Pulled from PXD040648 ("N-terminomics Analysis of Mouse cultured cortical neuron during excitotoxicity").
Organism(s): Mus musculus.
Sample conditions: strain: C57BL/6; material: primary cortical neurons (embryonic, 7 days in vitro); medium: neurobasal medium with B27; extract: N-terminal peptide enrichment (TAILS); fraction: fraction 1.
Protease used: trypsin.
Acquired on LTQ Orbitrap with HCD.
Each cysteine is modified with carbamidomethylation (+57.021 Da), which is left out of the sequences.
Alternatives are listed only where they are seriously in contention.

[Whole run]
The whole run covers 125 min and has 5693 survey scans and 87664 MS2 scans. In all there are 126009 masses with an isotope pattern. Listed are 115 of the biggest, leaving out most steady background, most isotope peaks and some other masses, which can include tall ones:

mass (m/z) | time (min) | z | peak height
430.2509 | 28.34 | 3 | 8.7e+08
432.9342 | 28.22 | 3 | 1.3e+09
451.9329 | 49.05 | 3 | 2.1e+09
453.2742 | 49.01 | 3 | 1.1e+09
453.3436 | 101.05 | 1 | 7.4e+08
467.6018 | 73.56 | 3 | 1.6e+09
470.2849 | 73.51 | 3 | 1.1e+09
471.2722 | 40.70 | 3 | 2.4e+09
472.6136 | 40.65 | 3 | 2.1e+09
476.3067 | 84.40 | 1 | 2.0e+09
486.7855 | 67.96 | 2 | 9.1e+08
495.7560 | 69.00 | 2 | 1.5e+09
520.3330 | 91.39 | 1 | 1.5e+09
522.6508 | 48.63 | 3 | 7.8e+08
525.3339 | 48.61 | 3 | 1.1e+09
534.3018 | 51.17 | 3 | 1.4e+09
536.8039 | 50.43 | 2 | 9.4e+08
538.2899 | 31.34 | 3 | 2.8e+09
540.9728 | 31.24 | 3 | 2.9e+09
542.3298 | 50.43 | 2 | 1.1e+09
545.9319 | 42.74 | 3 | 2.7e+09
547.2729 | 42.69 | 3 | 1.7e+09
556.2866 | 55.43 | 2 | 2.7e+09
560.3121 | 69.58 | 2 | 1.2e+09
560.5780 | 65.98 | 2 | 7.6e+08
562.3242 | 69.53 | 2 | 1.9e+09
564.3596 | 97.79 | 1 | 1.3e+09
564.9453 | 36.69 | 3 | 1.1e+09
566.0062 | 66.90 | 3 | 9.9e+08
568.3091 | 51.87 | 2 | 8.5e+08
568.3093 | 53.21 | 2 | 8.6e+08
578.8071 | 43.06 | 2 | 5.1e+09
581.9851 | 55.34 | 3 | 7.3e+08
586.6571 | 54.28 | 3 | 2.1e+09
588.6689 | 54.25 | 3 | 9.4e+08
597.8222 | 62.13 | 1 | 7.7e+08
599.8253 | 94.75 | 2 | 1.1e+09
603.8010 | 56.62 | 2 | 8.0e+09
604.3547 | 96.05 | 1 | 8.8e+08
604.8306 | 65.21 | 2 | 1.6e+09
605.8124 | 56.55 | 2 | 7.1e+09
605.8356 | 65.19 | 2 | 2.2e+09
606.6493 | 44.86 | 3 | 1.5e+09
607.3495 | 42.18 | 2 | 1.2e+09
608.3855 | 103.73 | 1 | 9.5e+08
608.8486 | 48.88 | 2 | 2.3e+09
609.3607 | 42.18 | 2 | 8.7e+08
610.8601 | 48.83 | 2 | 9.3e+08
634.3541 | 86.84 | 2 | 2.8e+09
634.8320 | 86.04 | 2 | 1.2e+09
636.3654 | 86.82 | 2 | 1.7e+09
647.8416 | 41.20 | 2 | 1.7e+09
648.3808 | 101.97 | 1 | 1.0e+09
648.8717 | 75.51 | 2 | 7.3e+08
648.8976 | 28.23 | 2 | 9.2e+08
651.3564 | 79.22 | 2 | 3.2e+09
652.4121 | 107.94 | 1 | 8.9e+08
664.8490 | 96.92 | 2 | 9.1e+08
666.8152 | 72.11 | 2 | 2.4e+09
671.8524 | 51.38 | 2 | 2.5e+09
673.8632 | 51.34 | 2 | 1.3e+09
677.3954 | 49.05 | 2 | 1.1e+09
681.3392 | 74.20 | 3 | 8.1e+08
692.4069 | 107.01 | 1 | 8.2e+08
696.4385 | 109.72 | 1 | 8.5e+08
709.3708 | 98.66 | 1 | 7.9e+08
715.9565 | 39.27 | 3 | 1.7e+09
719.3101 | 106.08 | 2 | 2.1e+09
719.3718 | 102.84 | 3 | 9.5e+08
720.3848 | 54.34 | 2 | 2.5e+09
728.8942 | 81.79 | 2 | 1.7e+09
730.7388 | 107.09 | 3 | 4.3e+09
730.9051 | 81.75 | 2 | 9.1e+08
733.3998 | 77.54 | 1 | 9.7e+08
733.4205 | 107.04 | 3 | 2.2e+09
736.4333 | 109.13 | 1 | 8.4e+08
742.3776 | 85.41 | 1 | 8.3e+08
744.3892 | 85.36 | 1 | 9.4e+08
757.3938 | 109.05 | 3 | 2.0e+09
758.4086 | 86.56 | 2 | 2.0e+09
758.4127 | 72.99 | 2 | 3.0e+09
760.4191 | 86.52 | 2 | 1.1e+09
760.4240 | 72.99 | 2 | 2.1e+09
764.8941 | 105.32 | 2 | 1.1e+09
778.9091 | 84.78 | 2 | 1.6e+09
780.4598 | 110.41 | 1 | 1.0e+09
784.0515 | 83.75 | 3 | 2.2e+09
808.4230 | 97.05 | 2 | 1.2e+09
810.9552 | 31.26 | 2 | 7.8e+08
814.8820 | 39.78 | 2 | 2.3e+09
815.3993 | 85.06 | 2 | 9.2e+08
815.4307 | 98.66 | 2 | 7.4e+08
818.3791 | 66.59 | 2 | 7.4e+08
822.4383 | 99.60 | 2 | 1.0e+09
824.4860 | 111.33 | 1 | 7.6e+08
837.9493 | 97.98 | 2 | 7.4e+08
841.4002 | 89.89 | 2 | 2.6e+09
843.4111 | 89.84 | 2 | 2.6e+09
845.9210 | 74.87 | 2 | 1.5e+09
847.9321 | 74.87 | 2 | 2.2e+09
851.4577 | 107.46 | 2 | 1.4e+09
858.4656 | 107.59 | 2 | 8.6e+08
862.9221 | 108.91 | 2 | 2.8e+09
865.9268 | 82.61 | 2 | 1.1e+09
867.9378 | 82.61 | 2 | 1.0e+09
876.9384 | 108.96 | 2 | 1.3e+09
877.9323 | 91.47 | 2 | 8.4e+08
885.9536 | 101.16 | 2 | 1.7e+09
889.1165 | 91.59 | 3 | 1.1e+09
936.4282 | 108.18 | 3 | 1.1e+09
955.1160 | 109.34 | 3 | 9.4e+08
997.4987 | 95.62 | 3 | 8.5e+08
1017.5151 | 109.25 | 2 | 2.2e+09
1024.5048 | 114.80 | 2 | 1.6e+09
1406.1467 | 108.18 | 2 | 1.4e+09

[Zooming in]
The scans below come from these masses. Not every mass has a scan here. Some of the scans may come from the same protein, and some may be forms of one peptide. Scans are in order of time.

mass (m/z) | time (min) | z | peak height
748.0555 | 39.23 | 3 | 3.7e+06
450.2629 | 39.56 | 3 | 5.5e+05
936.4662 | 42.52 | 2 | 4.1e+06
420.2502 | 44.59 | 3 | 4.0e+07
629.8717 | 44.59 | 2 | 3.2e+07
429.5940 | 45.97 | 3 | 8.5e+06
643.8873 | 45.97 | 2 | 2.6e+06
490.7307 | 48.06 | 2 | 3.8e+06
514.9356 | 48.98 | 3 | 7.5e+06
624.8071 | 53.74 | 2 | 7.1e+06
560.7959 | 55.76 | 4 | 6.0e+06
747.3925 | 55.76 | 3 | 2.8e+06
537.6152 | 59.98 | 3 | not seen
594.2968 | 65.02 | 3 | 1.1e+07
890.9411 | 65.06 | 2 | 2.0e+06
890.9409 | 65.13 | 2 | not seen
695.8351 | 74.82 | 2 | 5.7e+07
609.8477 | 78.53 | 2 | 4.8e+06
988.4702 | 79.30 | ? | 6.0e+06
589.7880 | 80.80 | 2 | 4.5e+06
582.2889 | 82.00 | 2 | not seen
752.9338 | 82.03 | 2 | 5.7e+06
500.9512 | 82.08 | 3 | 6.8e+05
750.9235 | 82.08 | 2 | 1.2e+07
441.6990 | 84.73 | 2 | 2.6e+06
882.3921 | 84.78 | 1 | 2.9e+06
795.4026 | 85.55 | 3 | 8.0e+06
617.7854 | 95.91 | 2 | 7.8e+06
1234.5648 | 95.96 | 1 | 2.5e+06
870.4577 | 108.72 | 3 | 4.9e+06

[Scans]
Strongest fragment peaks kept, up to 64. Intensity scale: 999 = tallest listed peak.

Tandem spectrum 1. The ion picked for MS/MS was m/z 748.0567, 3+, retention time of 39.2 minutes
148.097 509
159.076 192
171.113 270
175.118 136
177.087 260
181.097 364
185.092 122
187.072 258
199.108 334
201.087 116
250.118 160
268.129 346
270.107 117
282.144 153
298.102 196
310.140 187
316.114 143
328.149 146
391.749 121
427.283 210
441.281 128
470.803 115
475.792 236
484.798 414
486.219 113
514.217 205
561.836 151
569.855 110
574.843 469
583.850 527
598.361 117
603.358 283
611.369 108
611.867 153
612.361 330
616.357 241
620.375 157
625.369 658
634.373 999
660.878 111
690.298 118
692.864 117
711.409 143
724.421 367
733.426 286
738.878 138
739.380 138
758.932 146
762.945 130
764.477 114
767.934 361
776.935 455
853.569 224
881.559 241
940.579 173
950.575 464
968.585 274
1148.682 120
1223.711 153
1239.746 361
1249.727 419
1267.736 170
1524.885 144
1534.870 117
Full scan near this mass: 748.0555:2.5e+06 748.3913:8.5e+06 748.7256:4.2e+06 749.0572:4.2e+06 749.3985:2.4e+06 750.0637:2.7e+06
Annotated peaks:
  159.076 y2-H2O
  171.113 int(PT-CO)
  177.087 y2
  181.097 int(PT-H2O)
  185.092 int(SP)
  187.072 int(EG)
  199.108 int(PT)
  201.087 int(EA)
  298.102 int(EGE-H2O)
  310.140 int(PTE-H2O)
  316.114 int(EGE)
  328.149 int(PTE)
  391.749 b7++
  441.281 b8++
  475.792 b9-H2O++
  484.798 b9++
  514.217 int(PTEGE)
  574.843 b11-H2O++
  583.850 b11++
  625.369 b12-H2O++
  634.373 b12++
  690.298 y7
  724.421 b14-H2O++
  733.426 b14++
  764.477 b7-H2O
  767.934 b15-H2O++
  776.935 b15++
  853.569 a8
  881.559 b8
  950.575 b9-H2O
  968.585 b9
  1148.682 b11-H2O
  1239.746 a12
  1249.727 b12-H2O
  1267.736 b12
  1534.870 b15-H2O
ID: ITRK[+28.0313]PASVSPTTPTSPTEGEAS [35%]
From: Cytoplasmic dynein 1 light intermediate chain 1 (Dync1li1, Q8R1Q8), if the peptide is right

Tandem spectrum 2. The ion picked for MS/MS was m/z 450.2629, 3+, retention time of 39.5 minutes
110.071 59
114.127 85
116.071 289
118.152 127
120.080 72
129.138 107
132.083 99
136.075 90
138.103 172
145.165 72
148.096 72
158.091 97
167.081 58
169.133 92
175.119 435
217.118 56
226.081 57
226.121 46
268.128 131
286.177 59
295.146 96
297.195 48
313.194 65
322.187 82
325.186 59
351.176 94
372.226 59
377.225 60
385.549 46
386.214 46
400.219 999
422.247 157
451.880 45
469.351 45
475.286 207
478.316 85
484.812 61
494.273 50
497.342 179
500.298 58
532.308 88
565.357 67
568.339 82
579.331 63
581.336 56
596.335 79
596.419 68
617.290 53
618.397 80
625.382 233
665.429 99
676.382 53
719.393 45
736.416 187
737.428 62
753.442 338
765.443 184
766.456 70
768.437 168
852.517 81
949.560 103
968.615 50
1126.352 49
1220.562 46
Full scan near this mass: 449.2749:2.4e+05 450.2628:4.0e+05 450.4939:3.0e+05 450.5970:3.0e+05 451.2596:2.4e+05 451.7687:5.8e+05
Annotated peaks:
  120.080 imm. F
  129.138 a1
  158.091 y1-NH3
  175.119 y1
  286.177 b2
  313.194 y4++
  322.187 y2
  325.186 int(PVQ)
  372.226 a3
  377.225 y5++
  400.219 b3
  475.286 y7++
  478.316 y3
  532.308 y8++
  579.331 int(QFK[+28.0313]F)
  596.335 b5
  625.382 y4
  736.416 y5-NH3
  753.442 y5
  852.517 y6
  949.560 y7
ID: K[+28.0313]ENPVQFK[+28.0313]FR [75%]; or [+28.0313]-KENPVQFK[+28.0313]FR [10%]
The doubt is over which residue is modified.
From: Ezrin (Ezr, P26040)

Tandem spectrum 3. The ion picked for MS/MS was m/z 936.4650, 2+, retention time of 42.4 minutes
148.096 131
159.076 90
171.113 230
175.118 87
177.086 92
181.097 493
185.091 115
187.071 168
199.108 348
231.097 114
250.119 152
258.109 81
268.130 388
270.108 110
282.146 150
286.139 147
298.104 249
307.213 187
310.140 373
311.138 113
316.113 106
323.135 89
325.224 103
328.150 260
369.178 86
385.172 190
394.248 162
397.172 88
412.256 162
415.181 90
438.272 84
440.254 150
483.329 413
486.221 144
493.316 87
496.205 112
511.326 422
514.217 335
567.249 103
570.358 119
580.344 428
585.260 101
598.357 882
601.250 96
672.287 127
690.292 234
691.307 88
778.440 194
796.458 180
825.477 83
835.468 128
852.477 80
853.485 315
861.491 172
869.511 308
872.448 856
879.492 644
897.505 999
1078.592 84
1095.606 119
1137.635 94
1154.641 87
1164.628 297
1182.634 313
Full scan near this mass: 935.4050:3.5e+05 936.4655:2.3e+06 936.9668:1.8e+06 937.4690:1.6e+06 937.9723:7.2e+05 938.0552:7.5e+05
Annotated peaks:
  159.076 y2-H2O
  171.113 int(PT-CO)
  177.086 y2
  181.097 int(PT-H2O)
  185.091 int(SP)
  187.071 int(EG)
  199.108 int(PT)
  231.097 int(TE)
  258.109 int(GEA)
  268.130 int(SPT-H2O)
  286.139 int(SPT)
  298.104 int(EGE-H2O)
  307.213 b3-H2O
  310.140 int(PTE-H2O)
  316.113 int(EGE)
  325.224 b3
  328.150 int(PTE)
  385.172 int(PTEG)
  394.248 b4-H2O
  412.256 b4
  415.181 int(SPTE)
  440.254 b9-H2O++
  483.329 a5
  493.316 b5-H2O
  511.326 b5
  514.217 int(PTEGE)
  570.358 a6
  580.344 b6-H2O
  598.357 b6
  672.287 y7-H2O
  690.292 y7
  778.440 b8-H2O
  796.458 b8
  869.511 a9
  879.492 b9-H2O
  897.505 b9
  1095.606 b11
  1154.641 a12
  1164.628 b12-H2O
  1182.634 b12
ID: K[+28.0313]PASVSPTTPTSPTEGEAS [85%]
From: Cytoplasmic dynein 1 light intermediate chain 1 (Dync1li1, Q8R1Q8)

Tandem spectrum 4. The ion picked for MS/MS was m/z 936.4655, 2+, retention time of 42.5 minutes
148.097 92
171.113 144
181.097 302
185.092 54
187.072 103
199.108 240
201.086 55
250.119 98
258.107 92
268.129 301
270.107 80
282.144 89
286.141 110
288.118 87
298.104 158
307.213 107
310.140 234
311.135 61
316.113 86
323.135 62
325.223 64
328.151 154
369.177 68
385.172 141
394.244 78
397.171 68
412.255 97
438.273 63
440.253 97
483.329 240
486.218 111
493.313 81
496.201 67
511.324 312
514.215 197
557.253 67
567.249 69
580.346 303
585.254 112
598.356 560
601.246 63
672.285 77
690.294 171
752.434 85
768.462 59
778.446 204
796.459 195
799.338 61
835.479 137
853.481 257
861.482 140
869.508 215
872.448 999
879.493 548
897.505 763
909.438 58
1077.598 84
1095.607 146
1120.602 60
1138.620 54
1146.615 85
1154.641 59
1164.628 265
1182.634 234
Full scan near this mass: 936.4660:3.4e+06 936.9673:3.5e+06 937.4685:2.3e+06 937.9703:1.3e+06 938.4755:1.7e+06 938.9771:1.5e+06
Annotated peaks:
  171.113 int(PT-CO)
  181.097 int(PT-H2O)
  185.092 int(SP)
  187.072 int(EG)
  199.108 int(PT)
  201.086 int(EA)
  258.107 int(GEA)
  268.129 int(SPT-H2O)
  286.141 int(SPT)
  288.118 y3-H2O
  298.104 int(EGE-H2O)
  307.213 b3-H2O
  310.140 int(PTE-H2O)
  316.113 int(EGE)
  325.223 b3
  328.151 int(PTE)
  385.172 int(PTEG)
  394.244 b4-H2O
  412.255 b4
  440.253 b9-H2O++
  483.329 a5
  493.313 b5-H2O
  511.324 b5
  514.215 int(PTEGE)
  580.346 b6-H2O
  585.254 int(PTEGEA)
  598.356 b6
  672.285 y7-H2O
  690.294 y7
  768.462 a8
  778.446 b8-H2O
  796.459 b8
  869.508 a9
  879.493 b9-H2O
  897.505 b9
  1077.598 b11-H2O
  1095.607 b11
  1154.641 a12
  1164.628 b12-H2O
  1182.634 b12
ID: K[+28.0313]PASVSPTTPTSPTEGEAS [35%]
From: Cytoplasmic dynein 1 light intermediate chain 1 (Dync1li1, Q8R1Q8), if the peptide is right

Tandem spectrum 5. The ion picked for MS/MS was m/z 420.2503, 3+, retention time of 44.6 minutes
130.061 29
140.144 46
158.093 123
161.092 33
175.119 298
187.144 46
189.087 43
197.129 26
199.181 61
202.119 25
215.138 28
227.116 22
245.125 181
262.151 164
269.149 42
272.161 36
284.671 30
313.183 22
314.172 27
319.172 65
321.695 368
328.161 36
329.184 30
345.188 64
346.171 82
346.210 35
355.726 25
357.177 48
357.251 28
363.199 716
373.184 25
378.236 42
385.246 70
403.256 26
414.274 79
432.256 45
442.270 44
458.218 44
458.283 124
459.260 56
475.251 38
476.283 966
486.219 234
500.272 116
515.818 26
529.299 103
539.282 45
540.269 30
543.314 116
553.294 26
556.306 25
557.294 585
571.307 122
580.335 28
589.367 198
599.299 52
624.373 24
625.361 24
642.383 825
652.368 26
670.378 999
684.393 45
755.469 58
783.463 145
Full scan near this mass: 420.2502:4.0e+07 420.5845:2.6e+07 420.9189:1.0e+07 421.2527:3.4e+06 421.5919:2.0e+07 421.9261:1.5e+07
Annotated peaks:
  158.093 y1-NH3
  161.092 int(TS-CO)
  175.119 y1
  187.144 int(LT-CO)
  189.087 int(TS)
  197.129 int(LT-H2O)
  215.138 int(LT)
  245.125 y2-NH3
  262.151 y2
  272.161 int(K[+28.0313]D)
  329.184 int(K[+28.0313]DG)
  345.188 y3-H2O
  346.171 y3-NH3
  357.251 a3
  363.199 y3
  385.246 b3
  442.270 int(K[+28.0313]DGL)
  459.260 y4-NH3
  476.283 y4
  500.272 b4
  515.818 y9++
  529.299 a5
  539.282 b5-H2O
  540.269 b5-NH3
  557.294 b5
  580.335 y10++
  589.367 y5
  642.383 a6
  652.368 b6-H2O
  670.378 b6
  755.469 a7
  783.463 b7
ID: VEK[+28.0313]DGLILTSR [90%]
From: Parkinson disease protein 7 homolog (Park7, Q99LX0)

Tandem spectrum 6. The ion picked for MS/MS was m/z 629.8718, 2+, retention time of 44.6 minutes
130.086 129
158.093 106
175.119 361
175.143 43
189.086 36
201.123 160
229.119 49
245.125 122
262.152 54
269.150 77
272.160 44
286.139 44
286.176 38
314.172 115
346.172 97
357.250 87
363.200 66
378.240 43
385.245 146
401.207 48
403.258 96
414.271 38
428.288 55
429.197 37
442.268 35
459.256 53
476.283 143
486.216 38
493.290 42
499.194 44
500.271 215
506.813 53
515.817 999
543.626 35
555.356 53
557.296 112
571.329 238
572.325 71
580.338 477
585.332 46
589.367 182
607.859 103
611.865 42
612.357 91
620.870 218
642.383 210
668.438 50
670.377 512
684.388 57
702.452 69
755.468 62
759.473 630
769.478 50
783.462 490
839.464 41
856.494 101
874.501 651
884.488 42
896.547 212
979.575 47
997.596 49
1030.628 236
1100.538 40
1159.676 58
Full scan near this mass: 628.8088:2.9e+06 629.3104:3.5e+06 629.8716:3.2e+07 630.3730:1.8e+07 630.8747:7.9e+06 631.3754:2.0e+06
The same neutral mass as scan 5, at another charge and at about the same time. Recurring here: scan 5's b7, y1, y2, y3, y4, y5, y9++ and y10++.
Annotated peaks:
  158.093 y1-NH3
  175.119 y1
  189.086 int(TS)
  201.123 a2
  229.119 b2
  245.125 y2-NH3
  262.152 y2
  272.160 int(K[+28.0313]D)
  286.139 int(DGL)
  286.176 int(EK[+28.0313])
  346.172 y3-NH3
  357.250 a3
  363.200 y3
  385.245 b3
  401.207 int(EK[+28.0313]D)
  442.268 int(K[+28.0313]DGL)
  459.256 y4-NH3
  476.283 y4
  500.271 b4
  506.813 y9-H2O++
  515.817 y9++
  557.296 b5
  571.329 y10-H2O++
  580.338 y10++
  589.367 y5
  620.870 prec-H2O++
  642.383 a6
  670.377 b6
  702.452 y6
  755.468 a7
  759.473 y7
  783.462 b7
  856.494 y8-H2O
  874.501 y8
  896.547 b8
  979.575 b9-H2O
  997.596 b9
  1030.628 y9
  1159.676 y10
ID: VEK[+28.0313]DGLILTSR [90%]
From: Parkinson disease protein 7 homolog (Park7, Q99LX0)

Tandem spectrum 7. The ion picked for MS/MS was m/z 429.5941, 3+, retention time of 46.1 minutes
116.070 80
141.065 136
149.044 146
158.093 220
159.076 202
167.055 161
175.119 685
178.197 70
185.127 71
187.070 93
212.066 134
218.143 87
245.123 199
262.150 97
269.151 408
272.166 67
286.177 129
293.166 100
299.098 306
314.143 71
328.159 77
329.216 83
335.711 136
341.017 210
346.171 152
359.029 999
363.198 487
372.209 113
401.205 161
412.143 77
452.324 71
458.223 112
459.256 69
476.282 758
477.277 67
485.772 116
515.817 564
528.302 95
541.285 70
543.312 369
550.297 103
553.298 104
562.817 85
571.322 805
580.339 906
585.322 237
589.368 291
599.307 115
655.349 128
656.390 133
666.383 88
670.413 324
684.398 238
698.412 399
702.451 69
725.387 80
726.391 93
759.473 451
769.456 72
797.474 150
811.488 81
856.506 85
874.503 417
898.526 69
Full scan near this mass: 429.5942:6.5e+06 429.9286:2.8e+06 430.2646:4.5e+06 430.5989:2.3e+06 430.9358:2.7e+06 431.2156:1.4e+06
Compared with scan 5, this peptide measures about 28.03 Da heavier. Shared peaks include that scan's y1, y2, y3, y4, y5, y9++ and y10++. Shifted by that mass: that scan's b4 to 528.302, b5 to 585.322, b6 to 698.412, b7 to 811.488.
Annotated peaks:
  158.093 y1-NH3
  175.119 y1
  245.123 y2-NH3
  262.150 y2
  286.177 int(EK[+28.0313])
  293.166 b5++
  346.171 y3-NH3
  363.198 y3
  401.205 int(EK[+28.0313]D)
  458.223 int(EK[+28.0313]DG)
  459.256 y4-NH3
  476.282 y4
  515.817 y9++
  528.302 b4
  580.339 y10++
  585.322 b5
  589.368 y5
  670.413 a6
  698.412 b6
  702.451 y6
  759.473 y7
  811.488 b7
  874.503 y8
ID: [+28.0313]-VEK[+28.0313]DGLILTSR [90%]
From: Parkinson disease protein 7 homolog (Park7, Q99LX0)

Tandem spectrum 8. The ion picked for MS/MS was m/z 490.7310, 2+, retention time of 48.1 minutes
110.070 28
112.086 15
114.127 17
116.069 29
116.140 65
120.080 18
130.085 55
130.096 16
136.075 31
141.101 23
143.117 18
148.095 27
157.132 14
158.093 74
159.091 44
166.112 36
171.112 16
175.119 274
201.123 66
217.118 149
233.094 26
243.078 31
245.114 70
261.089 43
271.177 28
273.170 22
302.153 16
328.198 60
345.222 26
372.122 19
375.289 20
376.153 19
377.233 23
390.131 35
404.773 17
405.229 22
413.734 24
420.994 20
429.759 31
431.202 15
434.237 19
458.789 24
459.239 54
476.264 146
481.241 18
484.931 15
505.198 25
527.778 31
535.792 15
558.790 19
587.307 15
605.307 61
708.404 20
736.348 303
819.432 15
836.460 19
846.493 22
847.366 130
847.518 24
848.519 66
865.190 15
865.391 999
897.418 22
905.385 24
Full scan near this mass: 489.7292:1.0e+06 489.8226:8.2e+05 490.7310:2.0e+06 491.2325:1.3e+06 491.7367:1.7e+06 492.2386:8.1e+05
Annotated peaks:
  112.086 imm. R-NH3
  116.069 b1
  143.117 int(GL-CO)
  158.093 y1-NH3
  171.112 int(GL)
  175.119 y1
  217.118 a2
  233.094 int(EM-CO)
  243.078 int(EM-H2O)
  245.114 b2
  261.089 int(EM)
  271.177 y2-NH3
  302.153 int(MGL)
  328.198 y3-NH3
  345.222 y3
  372.122 int(EME-H2O)
  376.153 b3
  390.131 int(EME)
  459.239 y4-NH3
  476.264 y4
  505.198 b4
  605.307 y5
  736.348 y6
  865.391 y7
ID: [+28.0313]-SEMEMGLR [90%]
From: Hexokinase-1 (Hk1, P17710)

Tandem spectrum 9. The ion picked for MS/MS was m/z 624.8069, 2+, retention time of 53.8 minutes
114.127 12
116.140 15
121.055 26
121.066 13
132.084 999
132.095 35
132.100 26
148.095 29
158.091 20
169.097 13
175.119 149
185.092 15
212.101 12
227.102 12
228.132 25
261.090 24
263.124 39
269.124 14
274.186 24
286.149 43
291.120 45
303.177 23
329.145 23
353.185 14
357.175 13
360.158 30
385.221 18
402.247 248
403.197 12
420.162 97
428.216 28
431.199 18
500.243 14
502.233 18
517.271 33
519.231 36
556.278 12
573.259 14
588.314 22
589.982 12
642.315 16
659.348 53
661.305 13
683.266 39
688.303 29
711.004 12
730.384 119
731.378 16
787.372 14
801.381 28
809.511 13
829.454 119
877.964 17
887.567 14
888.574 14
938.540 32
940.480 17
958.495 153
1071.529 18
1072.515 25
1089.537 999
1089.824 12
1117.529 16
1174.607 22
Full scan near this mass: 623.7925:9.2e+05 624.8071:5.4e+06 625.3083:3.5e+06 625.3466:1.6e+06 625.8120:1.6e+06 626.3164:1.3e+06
Annotated peaks:
  132.084 a1
  158.091 y1-NH3
  175.119 y1
  228.132 int(VQ)
  261.090 int(ME)
  263.124 a2
  286.149 y2-NH3
  291.120 b2
  303.177 y2
  329.145 int(AAAD)
  357.175 int(AADV)
  360.158 int(MEV)
  385.221 y3-NH3
  402.247 y3
  420.162 b3
  431.199 int(MEVA)
  500.243 y4-NH3
  517.271 y4
  519.231 b4
  588.314 y5
  642.315 y6-NH3
  659.348 y6
  661.305 b6
  730.384 y7
  829.454 y8
  940.480 y9-H2O
  958.495 y9
  1071.529 y10-H2O
  1072.515 y10-NH3
  1089.537 y10
ID: [+28.0313]-MMEVAAADVQR [90%]
From: Cytosolic non-specific dipeptidase (Cndp2, Q9D1A2)

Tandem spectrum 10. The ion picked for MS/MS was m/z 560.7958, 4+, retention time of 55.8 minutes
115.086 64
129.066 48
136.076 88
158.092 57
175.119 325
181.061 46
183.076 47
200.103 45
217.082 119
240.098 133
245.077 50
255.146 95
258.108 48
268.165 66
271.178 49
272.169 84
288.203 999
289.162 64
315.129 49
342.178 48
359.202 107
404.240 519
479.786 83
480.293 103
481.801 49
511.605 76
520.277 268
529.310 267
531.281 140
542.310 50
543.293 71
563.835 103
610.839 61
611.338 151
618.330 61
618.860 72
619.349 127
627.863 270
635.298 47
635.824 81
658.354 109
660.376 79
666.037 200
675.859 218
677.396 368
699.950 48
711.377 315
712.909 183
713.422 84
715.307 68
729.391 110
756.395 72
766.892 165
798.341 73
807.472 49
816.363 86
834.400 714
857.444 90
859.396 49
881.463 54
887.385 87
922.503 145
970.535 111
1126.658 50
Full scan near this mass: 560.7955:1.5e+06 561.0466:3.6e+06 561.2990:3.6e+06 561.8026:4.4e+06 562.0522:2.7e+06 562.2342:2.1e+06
Annotated peaks:
  158.092 y1-NH3
  175.119 y1
  200.103 int(QA)
  217.082 a2
  240.098 int(AEG-H2O)
  245.077 b2
  255.146 y2-NH3
  258.108 int(AEG)
  272.169 y2
  342.178 y3-NH3
  359.202 y3
  529.310 y5
  563.835 y10++
  618.860 y11-H2O++
  619.349 y11-NH3++
  627.863 y11++
  635.824 b11++
  658.354 y6
  666.037 y18+++
  677.396 y12++
  711.377 y7-H2O
  712.909 y13++
  715.307 b6
  729.391 y7
  756.395 b13++
  798.341 b7-H2O
  857.444 y8
  859.396 a8
  887.385 b8
  970.535 y9
  1126.658 y10
ID: DEERGQTAVQK[+28.0313]LQAEGLSPR [90%]
From: Carbonyl reductase [NADPH] 1 (Cbr1, P48758)

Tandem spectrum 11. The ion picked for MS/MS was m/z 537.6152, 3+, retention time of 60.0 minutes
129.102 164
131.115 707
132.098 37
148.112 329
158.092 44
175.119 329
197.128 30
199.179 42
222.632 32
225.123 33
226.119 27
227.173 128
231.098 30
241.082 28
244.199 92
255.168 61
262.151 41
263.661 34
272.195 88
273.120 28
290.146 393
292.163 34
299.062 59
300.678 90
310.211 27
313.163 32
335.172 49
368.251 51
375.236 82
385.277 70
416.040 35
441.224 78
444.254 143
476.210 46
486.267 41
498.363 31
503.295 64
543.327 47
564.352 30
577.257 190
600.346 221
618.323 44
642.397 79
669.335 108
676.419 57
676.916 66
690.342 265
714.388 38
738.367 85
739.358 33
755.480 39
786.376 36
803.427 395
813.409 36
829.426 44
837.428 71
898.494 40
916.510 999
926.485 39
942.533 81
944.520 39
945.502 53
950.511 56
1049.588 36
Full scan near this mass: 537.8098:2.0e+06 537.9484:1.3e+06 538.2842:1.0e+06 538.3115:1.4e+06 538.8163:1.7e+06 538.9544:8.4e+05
Annotated peaks:
  148.112 a1
  158.092 y1-NH3
  175.119 y1
  292.163 y5-NH3++
  300.678 y5++
  313.163 b2
  335.172 b5++
  375.236 y3
  441.224 b3
  486.267 y4-NH3
  503.295 y4
  600.346 y5
  669.335 b5
  714.388 y6
  829.426 y7
ID: [+28.0313]-FHQLDIDNPQSIR [90%]
From: Carbonyl reductase [NADPH] 1 (Cbr1, P48758)

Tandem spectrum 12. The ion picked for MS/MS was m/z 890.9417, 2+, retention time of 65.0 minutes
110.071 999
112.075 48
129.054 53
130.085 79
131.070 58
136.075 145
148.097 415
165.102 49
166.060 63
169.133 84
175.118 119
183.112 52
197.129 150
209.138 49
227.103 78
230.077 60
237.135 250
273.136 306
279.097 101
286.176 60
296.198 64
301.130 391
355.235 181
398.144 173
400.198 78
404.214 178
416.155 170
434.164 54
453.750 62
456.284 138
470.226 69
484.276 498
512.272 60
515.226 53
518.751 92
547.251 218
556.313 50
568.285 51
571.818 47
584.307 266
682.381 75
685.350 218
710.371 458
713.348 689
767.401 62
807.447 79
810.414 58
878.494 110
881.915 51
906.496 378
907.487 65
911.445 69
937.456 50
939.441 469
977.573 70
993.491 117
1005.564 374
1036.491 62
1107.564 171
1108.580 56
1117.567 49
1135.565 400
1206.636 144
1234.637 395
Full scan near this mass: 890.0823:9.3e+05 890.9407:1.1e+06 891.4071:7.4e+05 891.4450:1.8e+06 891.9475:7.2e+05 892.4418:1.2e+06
Annotated peaks:
  110.071 imm. H
  136.075 imm. Y
  230.077 b3
  296.198 int(PVV)
  355.235 int(PTK[+28.0313])
  400.198 int(VHY)
  416.155 int(HYD)
  470.226 b9++
  484.276 int(PTK[+28.0313]E)
  512.272 int(K[+28.0313]EPE)
  515.226 int(VHYD)
  518.751 b10++
  547.251 y4
  556.313 a6
  568.285 b11++
  584.307 b6
  685.350 a7
  710.371 int(PTK[+28.0313]EPE)
  713.348 b7
  767.401 y13-H2O++
  911.445 a9
  939.441 b9
  1036.491 b10
  1107.564 a11
  1117.567 b11-H2O
  1135.565 b11
  1206.636 a12
  1234.637 b12
ID: GGDPTK[+28.0313]EPEPVVHYDI [85%]
From: NADH dehydrogenase [ubiquinone] 1 beta subcomplex subunit 8, mitochondrial (Ndufb8, Q9D6J5)

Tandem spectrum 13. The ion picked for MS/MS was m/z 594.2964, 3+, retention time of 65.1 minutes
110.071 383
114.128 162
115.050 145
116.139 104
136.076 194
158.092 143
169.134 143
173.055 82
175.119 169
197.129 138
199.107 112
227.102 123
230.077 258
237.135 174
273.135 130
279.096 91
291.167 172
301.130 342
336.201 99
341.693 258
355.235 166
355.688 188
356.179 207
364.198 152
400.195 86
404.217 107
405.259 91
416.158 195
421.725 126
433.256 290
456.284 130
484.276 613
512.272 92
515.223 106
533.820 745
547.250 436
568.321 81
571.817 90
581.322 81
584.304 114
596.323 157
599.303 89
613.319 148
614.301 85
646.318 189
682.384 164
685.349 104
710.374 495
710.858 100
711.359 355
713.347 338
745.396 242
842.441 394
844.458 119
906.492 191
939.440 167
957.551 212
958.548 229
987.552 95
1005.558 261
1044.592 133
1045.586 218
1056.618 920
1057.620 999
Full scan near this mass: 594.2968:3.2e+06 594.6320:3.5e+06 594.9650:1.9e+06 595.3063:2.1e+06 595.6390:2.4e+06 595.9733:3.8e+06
Same neutral mass as scan 12, at another charge and at about the same time. Recurring here: that scan's b3, b6, b7, b9 and y4.
Annotated peaks:
  110.071 imm. H
  115.050 b2
  136.076 imm. Y
  230.077 b3
  336.201 int(VVH)
  355.235 int(PTK[+28.0313])
  364.198 y6-H2O++
  400.195 int(VHY)
  416.158 int(HYD)
  421.725 y7++
  433.256 int(PVVH)
  484.276 int(PTK[+28.0313]E)
  512.272 int(K[+28.0313]EPE)
  515.223 int(VHYD)
  547.250 y4
  584.304 b6
  596.323 int(PVVHY)
  646.318 y5
  685.349 a7
  710.374 int(PTK[+28.0313]EPE)
  713.347 b7
  745.396 y6
  842.441 y7
  939.440 b9
ID: GGDPTK[+28.0313]EPEPVVHYDI [85%]
From: NADH dehydrogenase [ubiquinone] 1 beta subcomplex subunit 8, mitochondrial (Ndufb8, Q9D6J5)

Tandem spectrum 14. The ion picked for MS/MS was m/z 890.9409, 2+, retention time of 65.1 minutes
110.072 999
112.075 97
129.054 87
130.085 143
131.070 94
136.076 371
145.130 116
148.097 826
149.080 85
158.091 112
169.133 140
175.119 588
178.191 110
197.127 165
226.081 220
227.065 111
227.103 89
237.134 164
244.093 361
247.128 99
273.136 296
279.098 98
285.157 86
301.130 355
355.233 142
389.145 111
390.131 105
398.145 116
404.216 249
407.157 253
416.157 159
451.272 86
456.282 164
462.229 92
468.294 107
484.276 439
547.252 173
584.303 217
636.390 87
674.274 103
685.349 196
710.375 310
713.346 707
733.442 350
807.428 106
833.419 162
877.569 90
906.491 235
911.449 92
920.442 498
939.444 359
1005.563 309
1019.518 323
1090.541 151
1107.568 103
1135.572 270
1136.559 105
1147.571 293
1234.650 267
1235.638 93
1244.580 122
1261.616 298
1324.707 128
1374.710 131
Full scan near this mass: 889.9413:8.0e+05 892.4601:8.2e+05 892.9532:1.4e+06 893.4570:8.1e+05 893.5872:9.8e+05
The same neutral mass and time as scan 12, whose b6, b7, b9, b11, b12 and y4 recur. So this is probably the same peptide, although on its own this scan gives no match.
Annotated peaks: nothing assigned
ID: no reliable match

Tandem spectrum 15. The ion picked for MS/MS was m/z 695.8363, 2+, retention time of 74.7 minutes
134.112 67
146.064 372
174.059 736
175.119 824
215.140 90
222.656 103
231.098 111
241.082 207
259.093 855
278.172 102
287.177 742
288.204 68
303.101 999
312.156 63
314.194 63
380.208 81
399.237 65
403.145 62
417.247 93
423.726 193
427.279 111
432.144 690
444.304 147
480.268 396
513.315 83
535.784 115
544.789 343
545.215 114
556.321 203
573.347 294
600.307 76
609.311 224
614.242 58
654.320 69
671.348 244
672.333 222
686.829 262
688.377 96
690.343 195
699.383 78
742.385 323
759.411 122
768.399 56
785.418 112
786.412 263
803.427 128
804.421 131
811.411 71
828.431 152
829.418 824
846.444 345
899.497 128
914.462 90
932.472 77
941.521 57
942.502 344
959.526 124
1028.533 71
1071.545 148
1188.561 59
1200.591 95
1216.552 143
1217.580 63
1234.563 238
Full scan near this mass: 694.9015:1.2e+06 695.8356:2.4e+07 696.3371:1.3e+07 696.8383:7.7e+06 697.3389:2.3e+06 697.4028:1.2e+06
Annotated peaks:
  146.064 a1
  174.059 b1
  175.119 y1
  231.098 int(EE-CO)
  241.082 int(EE-H2O)
  259.093 int(EE)
  303.101 b2
  314.194 y2-NH3
  380.208 y6++
  399.237 int(EIR)
  403.145 int(SADE)
  423.726 y7++
  427.279 y3-NH3
  432.144 b3
  444.304 y3
  480.268 y8++
  535.784 y9-H2O++
  544.789 y9++
  556.321 y4-NH3
  573.347 y4
  600.307 y10-H2O++
  609.311 y10++
  671.348 y5-NH3
  686.829 prec-H2O++
  688.377 y5
  742.385 y6-NH3
  759.411 y6
  828.431 y7-H2O
  829.418 y7-NH3
  846.444 y7
  941.521 y8-H2O
  942.502 y8-NH3
  959.526 y8
  1071.545 y9-NH3
  1188.561 a10
  1200.591 y10-NH3
  1216.552 b10
ID: [+42.0106]-MEELSADEIRR [99%]
From: Ubiquitin conjugation factor E4 B (Ube4b, Q9ES00)

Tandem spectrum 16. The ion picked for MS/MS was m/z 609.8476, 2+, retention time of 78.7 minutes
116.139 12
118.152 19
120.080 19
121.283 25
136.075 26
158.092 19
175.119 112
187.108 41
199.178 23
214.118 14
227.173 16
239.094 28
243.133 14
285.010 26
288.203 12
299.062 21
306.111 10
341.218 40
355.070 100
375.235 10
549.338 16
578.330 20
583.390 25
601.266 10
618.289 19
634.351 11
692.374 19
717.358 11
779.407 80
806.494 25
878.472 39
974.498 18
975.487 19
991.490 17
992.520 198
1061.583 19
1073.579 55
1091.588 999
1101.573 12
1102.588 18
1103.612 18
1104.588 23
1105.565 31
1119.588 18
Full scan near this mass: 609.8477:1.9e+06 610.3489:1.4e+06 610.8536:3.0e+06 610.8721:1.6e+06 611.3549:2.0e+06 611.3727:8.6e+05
Annotated peaks:
  158.092 y1-NH3
  175.119 y1
  187.108 int(VS)
  199.178 a2
  214.118 int(VN)
  227.173 b2
  288.203 y2
  306.111 int(SSM)
  341.218 b3
  375.235 y3
  692.374 y6
  779.407 y7
  878.472 y8
  975.487 y9-NH3
  992.520 y9
  1073.579 y10-H2O
  1091.588 y10
ID: [+28.0313]-VVNVSSMVSLR [90%]
From: Carbonyl reductase [NADPH] 1 (Cbr1, P48758)

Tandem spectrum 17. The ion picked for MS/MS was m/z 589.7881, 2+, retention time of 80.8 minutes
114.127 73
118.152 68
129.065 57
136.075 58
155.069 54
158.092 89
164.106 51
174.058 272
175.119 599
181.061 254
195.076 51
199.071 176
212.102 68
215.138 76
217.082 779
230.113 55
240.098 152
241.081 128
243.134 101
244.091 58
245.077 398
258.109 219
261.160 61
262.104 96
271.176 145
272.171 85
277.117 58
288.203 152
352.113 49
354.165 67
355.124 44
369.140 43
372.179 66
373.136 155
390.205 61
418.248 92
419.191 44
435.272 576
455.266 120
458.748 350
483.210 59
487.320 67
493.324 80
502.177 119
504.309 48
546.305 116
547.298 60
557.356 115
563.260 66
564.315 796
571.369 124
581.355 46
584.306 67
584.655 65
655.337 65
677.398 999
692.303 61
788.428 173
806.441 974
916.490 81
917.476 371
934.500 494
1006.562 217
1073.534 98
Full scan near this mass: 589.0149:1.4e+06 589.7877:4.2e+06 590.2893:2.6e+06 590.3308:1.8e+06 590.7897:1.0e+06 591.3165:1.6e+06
Annotated peaks:
  158.092 y1-NH3
  175.119 y1
  215.138 int(EI-CO)
  217.082 a2
  230.113 int(EQ-CO)
  240.098 int(EQ-H2O)
  243.134 int(EI)
  245.077 b2
  258.109 int(EQ)
  261.160 int(FL)
  271.176 y2-NH3
  277.117 int(EF)
  288.203 y2
  354.165 int(EIE-H2O)
  355.124 b3-H2O
  372.179 int(EIE)
  373.136 b3
  390.205 int(IEF)
  418.248 y3-NH3
  435.272 y3
  458.748 y7-H2O++
  502.177 b4
  546.305 y4-H2O
  564.315 y4
  677.398 y5
  788.428 y6-H2O
  806.441 y6
  916.490 y7-H2O
  917.476 y7-NH3
  934.500 y7
ID: DEQEIEFLR [99%]
From: Janus kinase and microtubule-interacting protein 1 (Jakmip1, Q8BVL9)

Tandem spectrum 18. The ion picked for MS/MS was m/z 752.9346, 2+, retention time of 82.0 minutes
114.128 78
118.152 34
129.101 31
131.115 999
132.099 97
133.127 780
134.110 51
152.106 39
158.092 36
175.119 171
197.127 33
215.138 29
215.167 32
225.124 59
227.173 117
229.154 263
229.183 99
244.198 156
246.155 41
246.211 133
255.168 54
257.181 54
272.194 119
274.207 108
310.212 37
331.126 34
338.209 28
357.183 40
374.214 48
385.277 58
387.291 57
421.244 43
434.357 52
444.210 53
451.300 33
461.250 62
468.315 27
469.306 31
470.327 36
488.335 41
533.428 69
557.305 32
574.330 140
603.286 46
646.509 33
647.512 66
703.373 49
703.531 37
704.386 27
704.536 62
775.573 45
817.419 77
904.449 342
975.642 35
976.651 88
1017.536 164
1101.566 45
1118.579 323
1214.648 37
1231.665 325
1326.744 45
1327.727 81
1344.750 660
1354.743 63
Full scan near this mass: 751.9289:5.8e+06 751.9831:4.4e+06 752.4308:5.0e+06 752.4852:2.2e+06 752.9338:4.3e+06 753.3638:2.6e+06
Annotated peaks:
  133.127 a1
  158.092 y1-NH3
  175.119 y1
  197.127 int(LT-H2O)
  215.138 int(LT)
  246.155 y2
  246.211 a2
  257.181 b2-NH3
  274.207 b2
  331.126 int(SNE)
  374.214 y3
  387.291 b3
  444.210 int(LSNE)
  461.250 y4
  470.327 b4-H2O
  488.335 b4
  557.305 y5-NH3
  574.330 y5
  703.373 y6
  817.419 y7
  904.449 y8
  1017.536 y9
  1118.579 y10
  1214.648 y11-NH3
  1231.665 y11
  1326.744 y12-H2O
  1327.727 y12-NH3
  1344.750 y12
ID: [+32.0564]-QLLTLSNELSQAR [90%]
From: Ezrin (Ezr, P26040)

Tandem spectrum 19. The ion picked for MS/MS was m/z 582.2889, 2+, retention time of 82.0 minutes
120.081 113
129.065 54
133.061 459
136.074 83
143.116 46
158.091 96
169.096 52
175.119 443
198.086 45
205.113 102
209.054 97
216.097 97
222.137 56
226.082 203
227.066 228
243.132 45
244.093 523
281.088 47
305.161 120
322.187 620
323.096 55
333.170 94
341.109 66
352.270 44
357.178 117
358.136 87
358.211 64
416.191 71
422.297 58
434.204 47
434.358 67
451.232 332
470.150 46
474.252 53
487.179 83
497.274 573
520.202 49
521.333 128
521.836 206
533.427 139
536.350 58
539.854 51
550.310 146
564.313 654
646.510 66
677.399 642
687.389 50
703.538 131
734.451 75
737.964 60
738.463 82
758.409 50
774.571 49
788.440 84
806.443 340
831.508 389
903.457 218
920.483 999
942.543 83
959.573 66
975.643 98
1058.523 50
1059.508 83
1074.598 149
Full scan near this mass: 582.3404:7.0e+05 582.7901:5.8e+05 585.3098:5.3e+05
Annotated peaks:
  120.081 imm. F
  158.091 y1-NH3
  175.119 y1
  216.097 a2
  226.082 b2-H2O
  227.066 b2-NH3
  243.132 int(EL)
  244.093 b2
  305.161 y2-NH3
  322.187 y2
  341.109 b3-NH3
  357.178 int(NEL)
  358.136 b3
  434.204 y3-NH3
  451.232 y3
  470.150 b4-NH3
  487.179 b4
  564.313 y4
  677.399 y5
  806.443 y6
  903.457 y7-NH3
  920.483 y7
ID: DQNELLEFR [99%]
From: Janus kinase and microtubule-interacting protein 1 (Jakmip1, Q8BVL9) (or a close relative)

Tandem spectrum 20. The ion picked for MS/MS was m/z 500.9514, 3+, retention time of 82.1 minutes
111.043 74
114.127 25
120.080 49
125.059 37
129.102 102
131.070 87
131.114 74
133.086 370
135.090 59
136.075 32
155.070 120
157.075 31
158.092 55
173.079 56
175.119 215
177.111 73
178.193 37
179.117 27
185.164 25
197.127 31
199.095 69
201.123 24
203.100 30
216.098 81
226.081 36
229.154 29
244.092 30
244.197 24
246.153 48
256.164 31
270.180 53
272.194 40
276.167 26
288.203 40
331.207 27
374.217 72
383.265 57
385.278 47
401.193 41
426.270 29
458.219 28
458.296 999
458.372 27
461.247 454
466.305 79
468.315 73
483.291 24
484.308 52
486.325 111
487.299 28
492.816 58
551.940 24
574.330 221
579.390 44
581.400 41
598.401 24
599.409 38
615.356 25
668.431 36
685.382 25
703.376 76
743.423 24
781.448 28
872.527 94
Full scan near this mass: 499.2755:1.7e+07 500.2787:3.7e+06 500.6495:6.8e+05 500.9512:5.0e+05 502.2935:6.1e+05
Compared with scan 18, the neutral mass is about 4.02 Da lighter. The peaks in common include scan 18's y1, y2, y3, y4, y5 and y6. Moved by the same mass: scan 18's b2 to 270.180, b3 to 383.265, b4 to 484.308.
Annotated peaks:
  129.102 a1
  158.092 y1-NH3
  175.119 y1
  246.153 y2
  270.180 b2
  374.217 y3
  383.265 b3
  461.247 y4
  466.305 b4-H2O
  484.308 b4
  574.330 y5
  579.390 b5-H2O
  703.376 y6
  781.448 b7-NH3
ID: [+28.0313]-QLLTLSNELSQAR [90%]
From: Ezrin (Ezr, P26040)

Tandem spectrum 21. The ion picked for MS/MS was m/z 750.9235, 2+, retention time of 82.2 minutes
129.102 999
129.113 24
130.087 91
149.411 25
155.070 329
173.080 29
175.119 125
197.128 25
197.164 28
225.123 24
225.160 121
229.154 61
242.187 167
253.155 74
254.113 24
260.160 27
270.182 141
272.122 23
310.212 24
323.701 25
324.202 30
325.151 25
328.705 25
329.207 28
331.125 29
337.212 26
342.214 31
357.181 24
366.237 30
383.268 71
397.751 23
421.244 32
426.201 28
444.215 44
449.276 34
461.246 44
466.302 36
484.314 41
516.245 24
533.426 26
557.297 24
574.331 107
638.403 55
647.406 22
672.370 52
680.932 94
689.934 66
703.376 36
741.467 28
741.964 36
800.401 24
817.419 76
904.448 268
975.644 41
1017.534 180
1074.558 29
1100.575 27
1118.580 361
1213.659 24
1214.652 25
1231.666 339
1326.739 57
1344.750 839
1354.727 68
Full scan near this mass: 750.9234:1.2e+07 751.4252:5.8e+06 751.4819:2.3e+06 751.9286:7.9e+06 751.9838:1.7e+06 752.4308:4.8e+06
Same neutral mass as scan 20, at another charge and at about the same time. Recurring here: that scan's b2, b3, b4, y1, y4, y5 and y6.
Annotated peaks:
  129.102 a1
  129.113 imm. R
  175.119 y1
  242.187 a2
  253.155 b2-NH3
  270.182 b2
  331.125 int(SNE)
  366.237 b3-NH3
  383.268 b3
  461.246 y4
  466.302 b4-H2O
  484.314 b4
  574.331 y5
  703.376 y6
  817.419 y7
  904.448 y8
  1017.534 y9
  1100.575 y10-H2O
  1118.580 y10
  1213.659 y11-H2O
  1214.652 y11-H2O 13C
  1231.666 y11
  1326.739 b12
  1344.750 y12
ID: [+28.0313]-QLLTLSNELSQAR [90%]
From: Ezrin (Ezr, P26040)

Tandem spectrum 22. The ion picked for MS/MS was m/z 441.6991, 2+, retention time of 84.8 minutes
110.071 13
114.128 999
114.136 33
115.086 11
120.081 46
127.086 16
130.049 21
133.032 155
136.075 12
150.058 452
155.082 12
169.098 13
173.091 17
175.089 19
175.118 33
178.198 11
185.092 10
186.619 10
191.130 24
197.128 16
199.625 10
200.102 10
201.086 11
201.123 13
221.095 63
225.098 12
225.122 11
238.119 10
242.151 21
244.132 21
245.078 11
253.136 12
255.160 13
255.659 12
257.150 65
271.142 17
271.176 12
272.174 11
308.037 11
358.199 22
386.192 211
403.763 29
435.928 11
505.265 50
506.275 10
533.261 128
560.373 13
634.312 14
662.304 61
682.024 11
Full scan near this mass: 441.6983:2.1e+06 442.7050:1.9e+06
Annotated peaks:
  114.128 a1
  120.081 imm. F
  150.058 y1
  173.091 int(EA-CO)
  201.086 int(EA)
  221.095 y2
  245.078 int(DE)
  257.150 b2
  358.199 a3
  386.192 b3
  505.265 a4
  533.261 b4
  634.312 a5
  662.304 b5
ID: [+28.0313]-IDEFEAM [90%]
From: Ezrin (Ezr, P26040) (or a close relative)

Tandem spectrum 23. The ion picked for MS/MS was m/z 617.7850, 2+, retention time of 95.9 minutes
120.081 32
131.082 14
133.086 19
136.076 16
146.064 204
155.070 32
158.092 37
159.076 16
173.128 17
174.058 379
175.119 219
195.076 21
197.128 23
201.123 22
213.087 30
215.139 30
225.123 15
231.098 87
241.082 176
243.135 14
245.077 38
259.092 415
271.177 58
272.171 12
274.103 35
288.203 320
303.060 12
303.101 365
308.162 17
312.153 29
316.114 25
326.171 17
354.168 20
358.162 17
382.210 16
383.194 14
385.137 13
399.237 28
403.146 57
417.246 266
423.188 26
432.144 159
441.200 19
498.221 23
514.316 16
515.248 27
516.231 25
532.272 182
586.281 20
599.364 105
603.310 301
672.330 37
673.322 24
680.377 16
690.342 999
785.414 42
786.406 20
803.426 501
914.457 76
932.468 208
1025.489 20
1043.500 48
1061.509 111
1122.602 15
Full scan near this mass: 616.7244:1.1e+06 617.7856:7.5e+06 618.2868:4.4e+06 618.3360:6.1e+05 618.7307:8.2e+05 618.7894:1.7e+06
Relative to scan 15, the neutral mass is about 156.10 Da lighter. Recurring here: that scan's b1, b2, b3 and y1. Moved by the same mass: that scan's y3 to 288.203 (y2 here), y4 to 417.246 (y3 here), y5 to 532.272 (y4 here), y6 to 603.310 (y5 here), y7 to 690.342 (y6 here).
Annotated peaks:
  131.082 int(SA-CO)
  146.064 a1
  158.092 y1-NH3
  159.076 int(SA)
  173.128 int(LS-CO)
  174.058 b1
  175.119 y1
  201.123 int(LS)
  215.139 int(EL-CO)
  225.123 int(EL-H2O)
  231.098 int(EE-CO)
  241.082 int(EE-H2O)
  243.135 int(EL)
  245.077 int(DE)
  259.092 int(EE)
  271.177 y2-NH3
  274.103 int(SAD)
  288.203 y2
  303.101 b2
  316.114 int(ADE)
  358.162 int(DEI)
  399.237 y3-H2O
  403.146 int(SADE)
  417.246 y3
  432.144 b3
  515.248 y4-NH3
  532.272 y4
  586.281 y5-NH3
  603.310 y5
  672.330 y6-H2O
  690.342 y6
  785.414 y7-H2O
  786.406 y7-NH3
  803.426 y7
  914.457 y8-H2O
  932.468 y8
  1043.500 y9-H2O
  1061.509 y9
ID: [+42.0106]-MEELSADEIR [99%]
From: Ubiquitin conjugation factor E4 B (Ube4b, Q9ES00)

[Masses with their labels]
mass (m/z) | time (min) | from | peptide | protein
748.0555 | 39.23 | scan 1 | ITRK[+28.0313]PASVSPTTPTSPTEGEAS (only a guess) | Dync1li1, if the peptide is right
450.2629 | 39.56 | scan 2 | K[+28.0313]ENPVQFK[+28.0313]FR (site uncertain) | Ezr
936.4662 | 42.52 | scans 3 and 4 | K[+28.0313]PASVSPTTPTSPTEGEAS | Dync1li1
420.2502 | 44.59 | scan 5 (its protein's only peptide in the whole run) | VEK[+28.0313]DGLILTSR | Park7 (rests on one peptide)
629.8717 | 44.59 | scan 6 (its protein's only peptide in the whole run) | VEK[+28.0313]DGLILTSR | Park7 (rests on one peptide)
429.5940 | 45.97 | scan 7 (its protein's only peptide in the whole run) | [+28.0313]-VEK[+28.0313]DGLILTSR | Park7 (rests on one peptide)
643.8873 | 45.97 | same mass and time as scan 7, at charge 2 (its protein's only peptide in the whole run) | [+28.0313]-VEK[+28.0313]DGLILTSR | Park7 (rests on one peptide)
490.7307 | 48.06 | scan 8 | [+28.0313]-SEMEMGLR | Hk1
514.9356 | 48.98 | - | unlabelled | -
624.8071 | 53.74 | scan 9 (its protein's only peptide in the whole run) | [+28.0313]-MMEVAAADVQR | Cndp2 (rests on one peptide)
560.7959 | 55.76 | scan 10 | DEERGQTAVQK[+28.0313]LQAEGLSPR | Cbr1
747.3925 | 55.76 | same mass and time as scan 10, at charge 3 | DEERGQTAVQK[+28.0313]LQAEGLSPR | Cbr1
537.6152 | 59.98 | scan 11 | [+28.0313]-FHQLDIDNPQSIR | Cbr1
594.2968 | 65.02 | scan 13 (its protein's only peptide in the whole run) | GGDPTK[+28.0313]EPEPVVHYDI | Ndufb8 (rests on one peptide)
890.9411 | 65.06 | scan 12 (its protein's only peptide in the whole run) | GGDPTK[+28.0313]EPEPVVHYDI | Ndufb8 (rests on one peptide)
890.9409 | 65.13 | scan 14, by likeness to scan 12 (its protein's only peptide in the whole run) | GGDPTK[+28.0313]EPEPVVHYDI | Ndufb8 (rests on one peptide)
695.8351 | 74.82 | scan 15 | [+42.0106]-MEELSADEIRR | Ube4b
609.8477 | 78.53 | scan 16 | [+28.0313]-VVNVSSMVSLR | Cbr1
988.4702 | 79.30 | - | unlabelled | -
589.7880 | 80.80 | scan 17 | DEQEIEFLR | Jakmip1
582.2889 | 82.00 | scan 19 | DQNELLEFR | Jakmip1 (or a close relative)
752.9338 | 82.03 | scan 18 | [+32.0564]-QLLTLSNELSQAR | Ezr
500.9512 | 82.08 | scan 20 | [+28.0313]-QLLTLSNELSQAR | Ezr
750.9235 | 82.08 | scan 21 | [+28.0313]-QLLTLSNELSQAR | Ezr
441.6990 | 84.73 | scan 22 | [+28.0313]-IDEFEAM | Ezr (or a close relative)
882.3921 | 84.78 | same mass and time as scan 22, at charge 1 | [+28.0313]-IDEFEAM | Ezr (or a close relative)
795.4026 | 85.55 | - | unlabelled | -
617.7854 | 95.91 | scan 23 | [+42.0106]-MEELSADEIR | Ube4b
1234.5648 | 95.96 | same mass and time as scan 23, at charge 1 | [+42.0106]-MEELSADEIR | Ube4b
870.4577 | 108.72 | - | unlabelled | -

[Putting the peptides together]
- Scans 2, 18, 20, 21 and 22: 3 peptides of Ezrin (Ezr, P26040). These scans cover residues 72-81, 530-542 and 580-586 of its 586 residues. 1 of the peptides could also come from a close relative.
- Scans 10, 11 and 16: 3 peptides of Carbonyl reductase [NADPH] 1 (Cbr1, P48758). These scans cover residues 39-71 and 135-145 of its 277 residues.
- Scans 15 and 23: 2 peptides of Ubiquitin conjugation factor E4 B (Ube4b, Q9ES00). These scans cover residues 1-11 of its 1173 residues.
- Scans 17 and 19: 2 peptides of Janus kinase and microtubule-interacting protein 1 (Jakmip1, Q8BVL9). These scans cover residues 391-399 and 589-597 of its 626 residues. 1 of the peptides could also come from a close relative.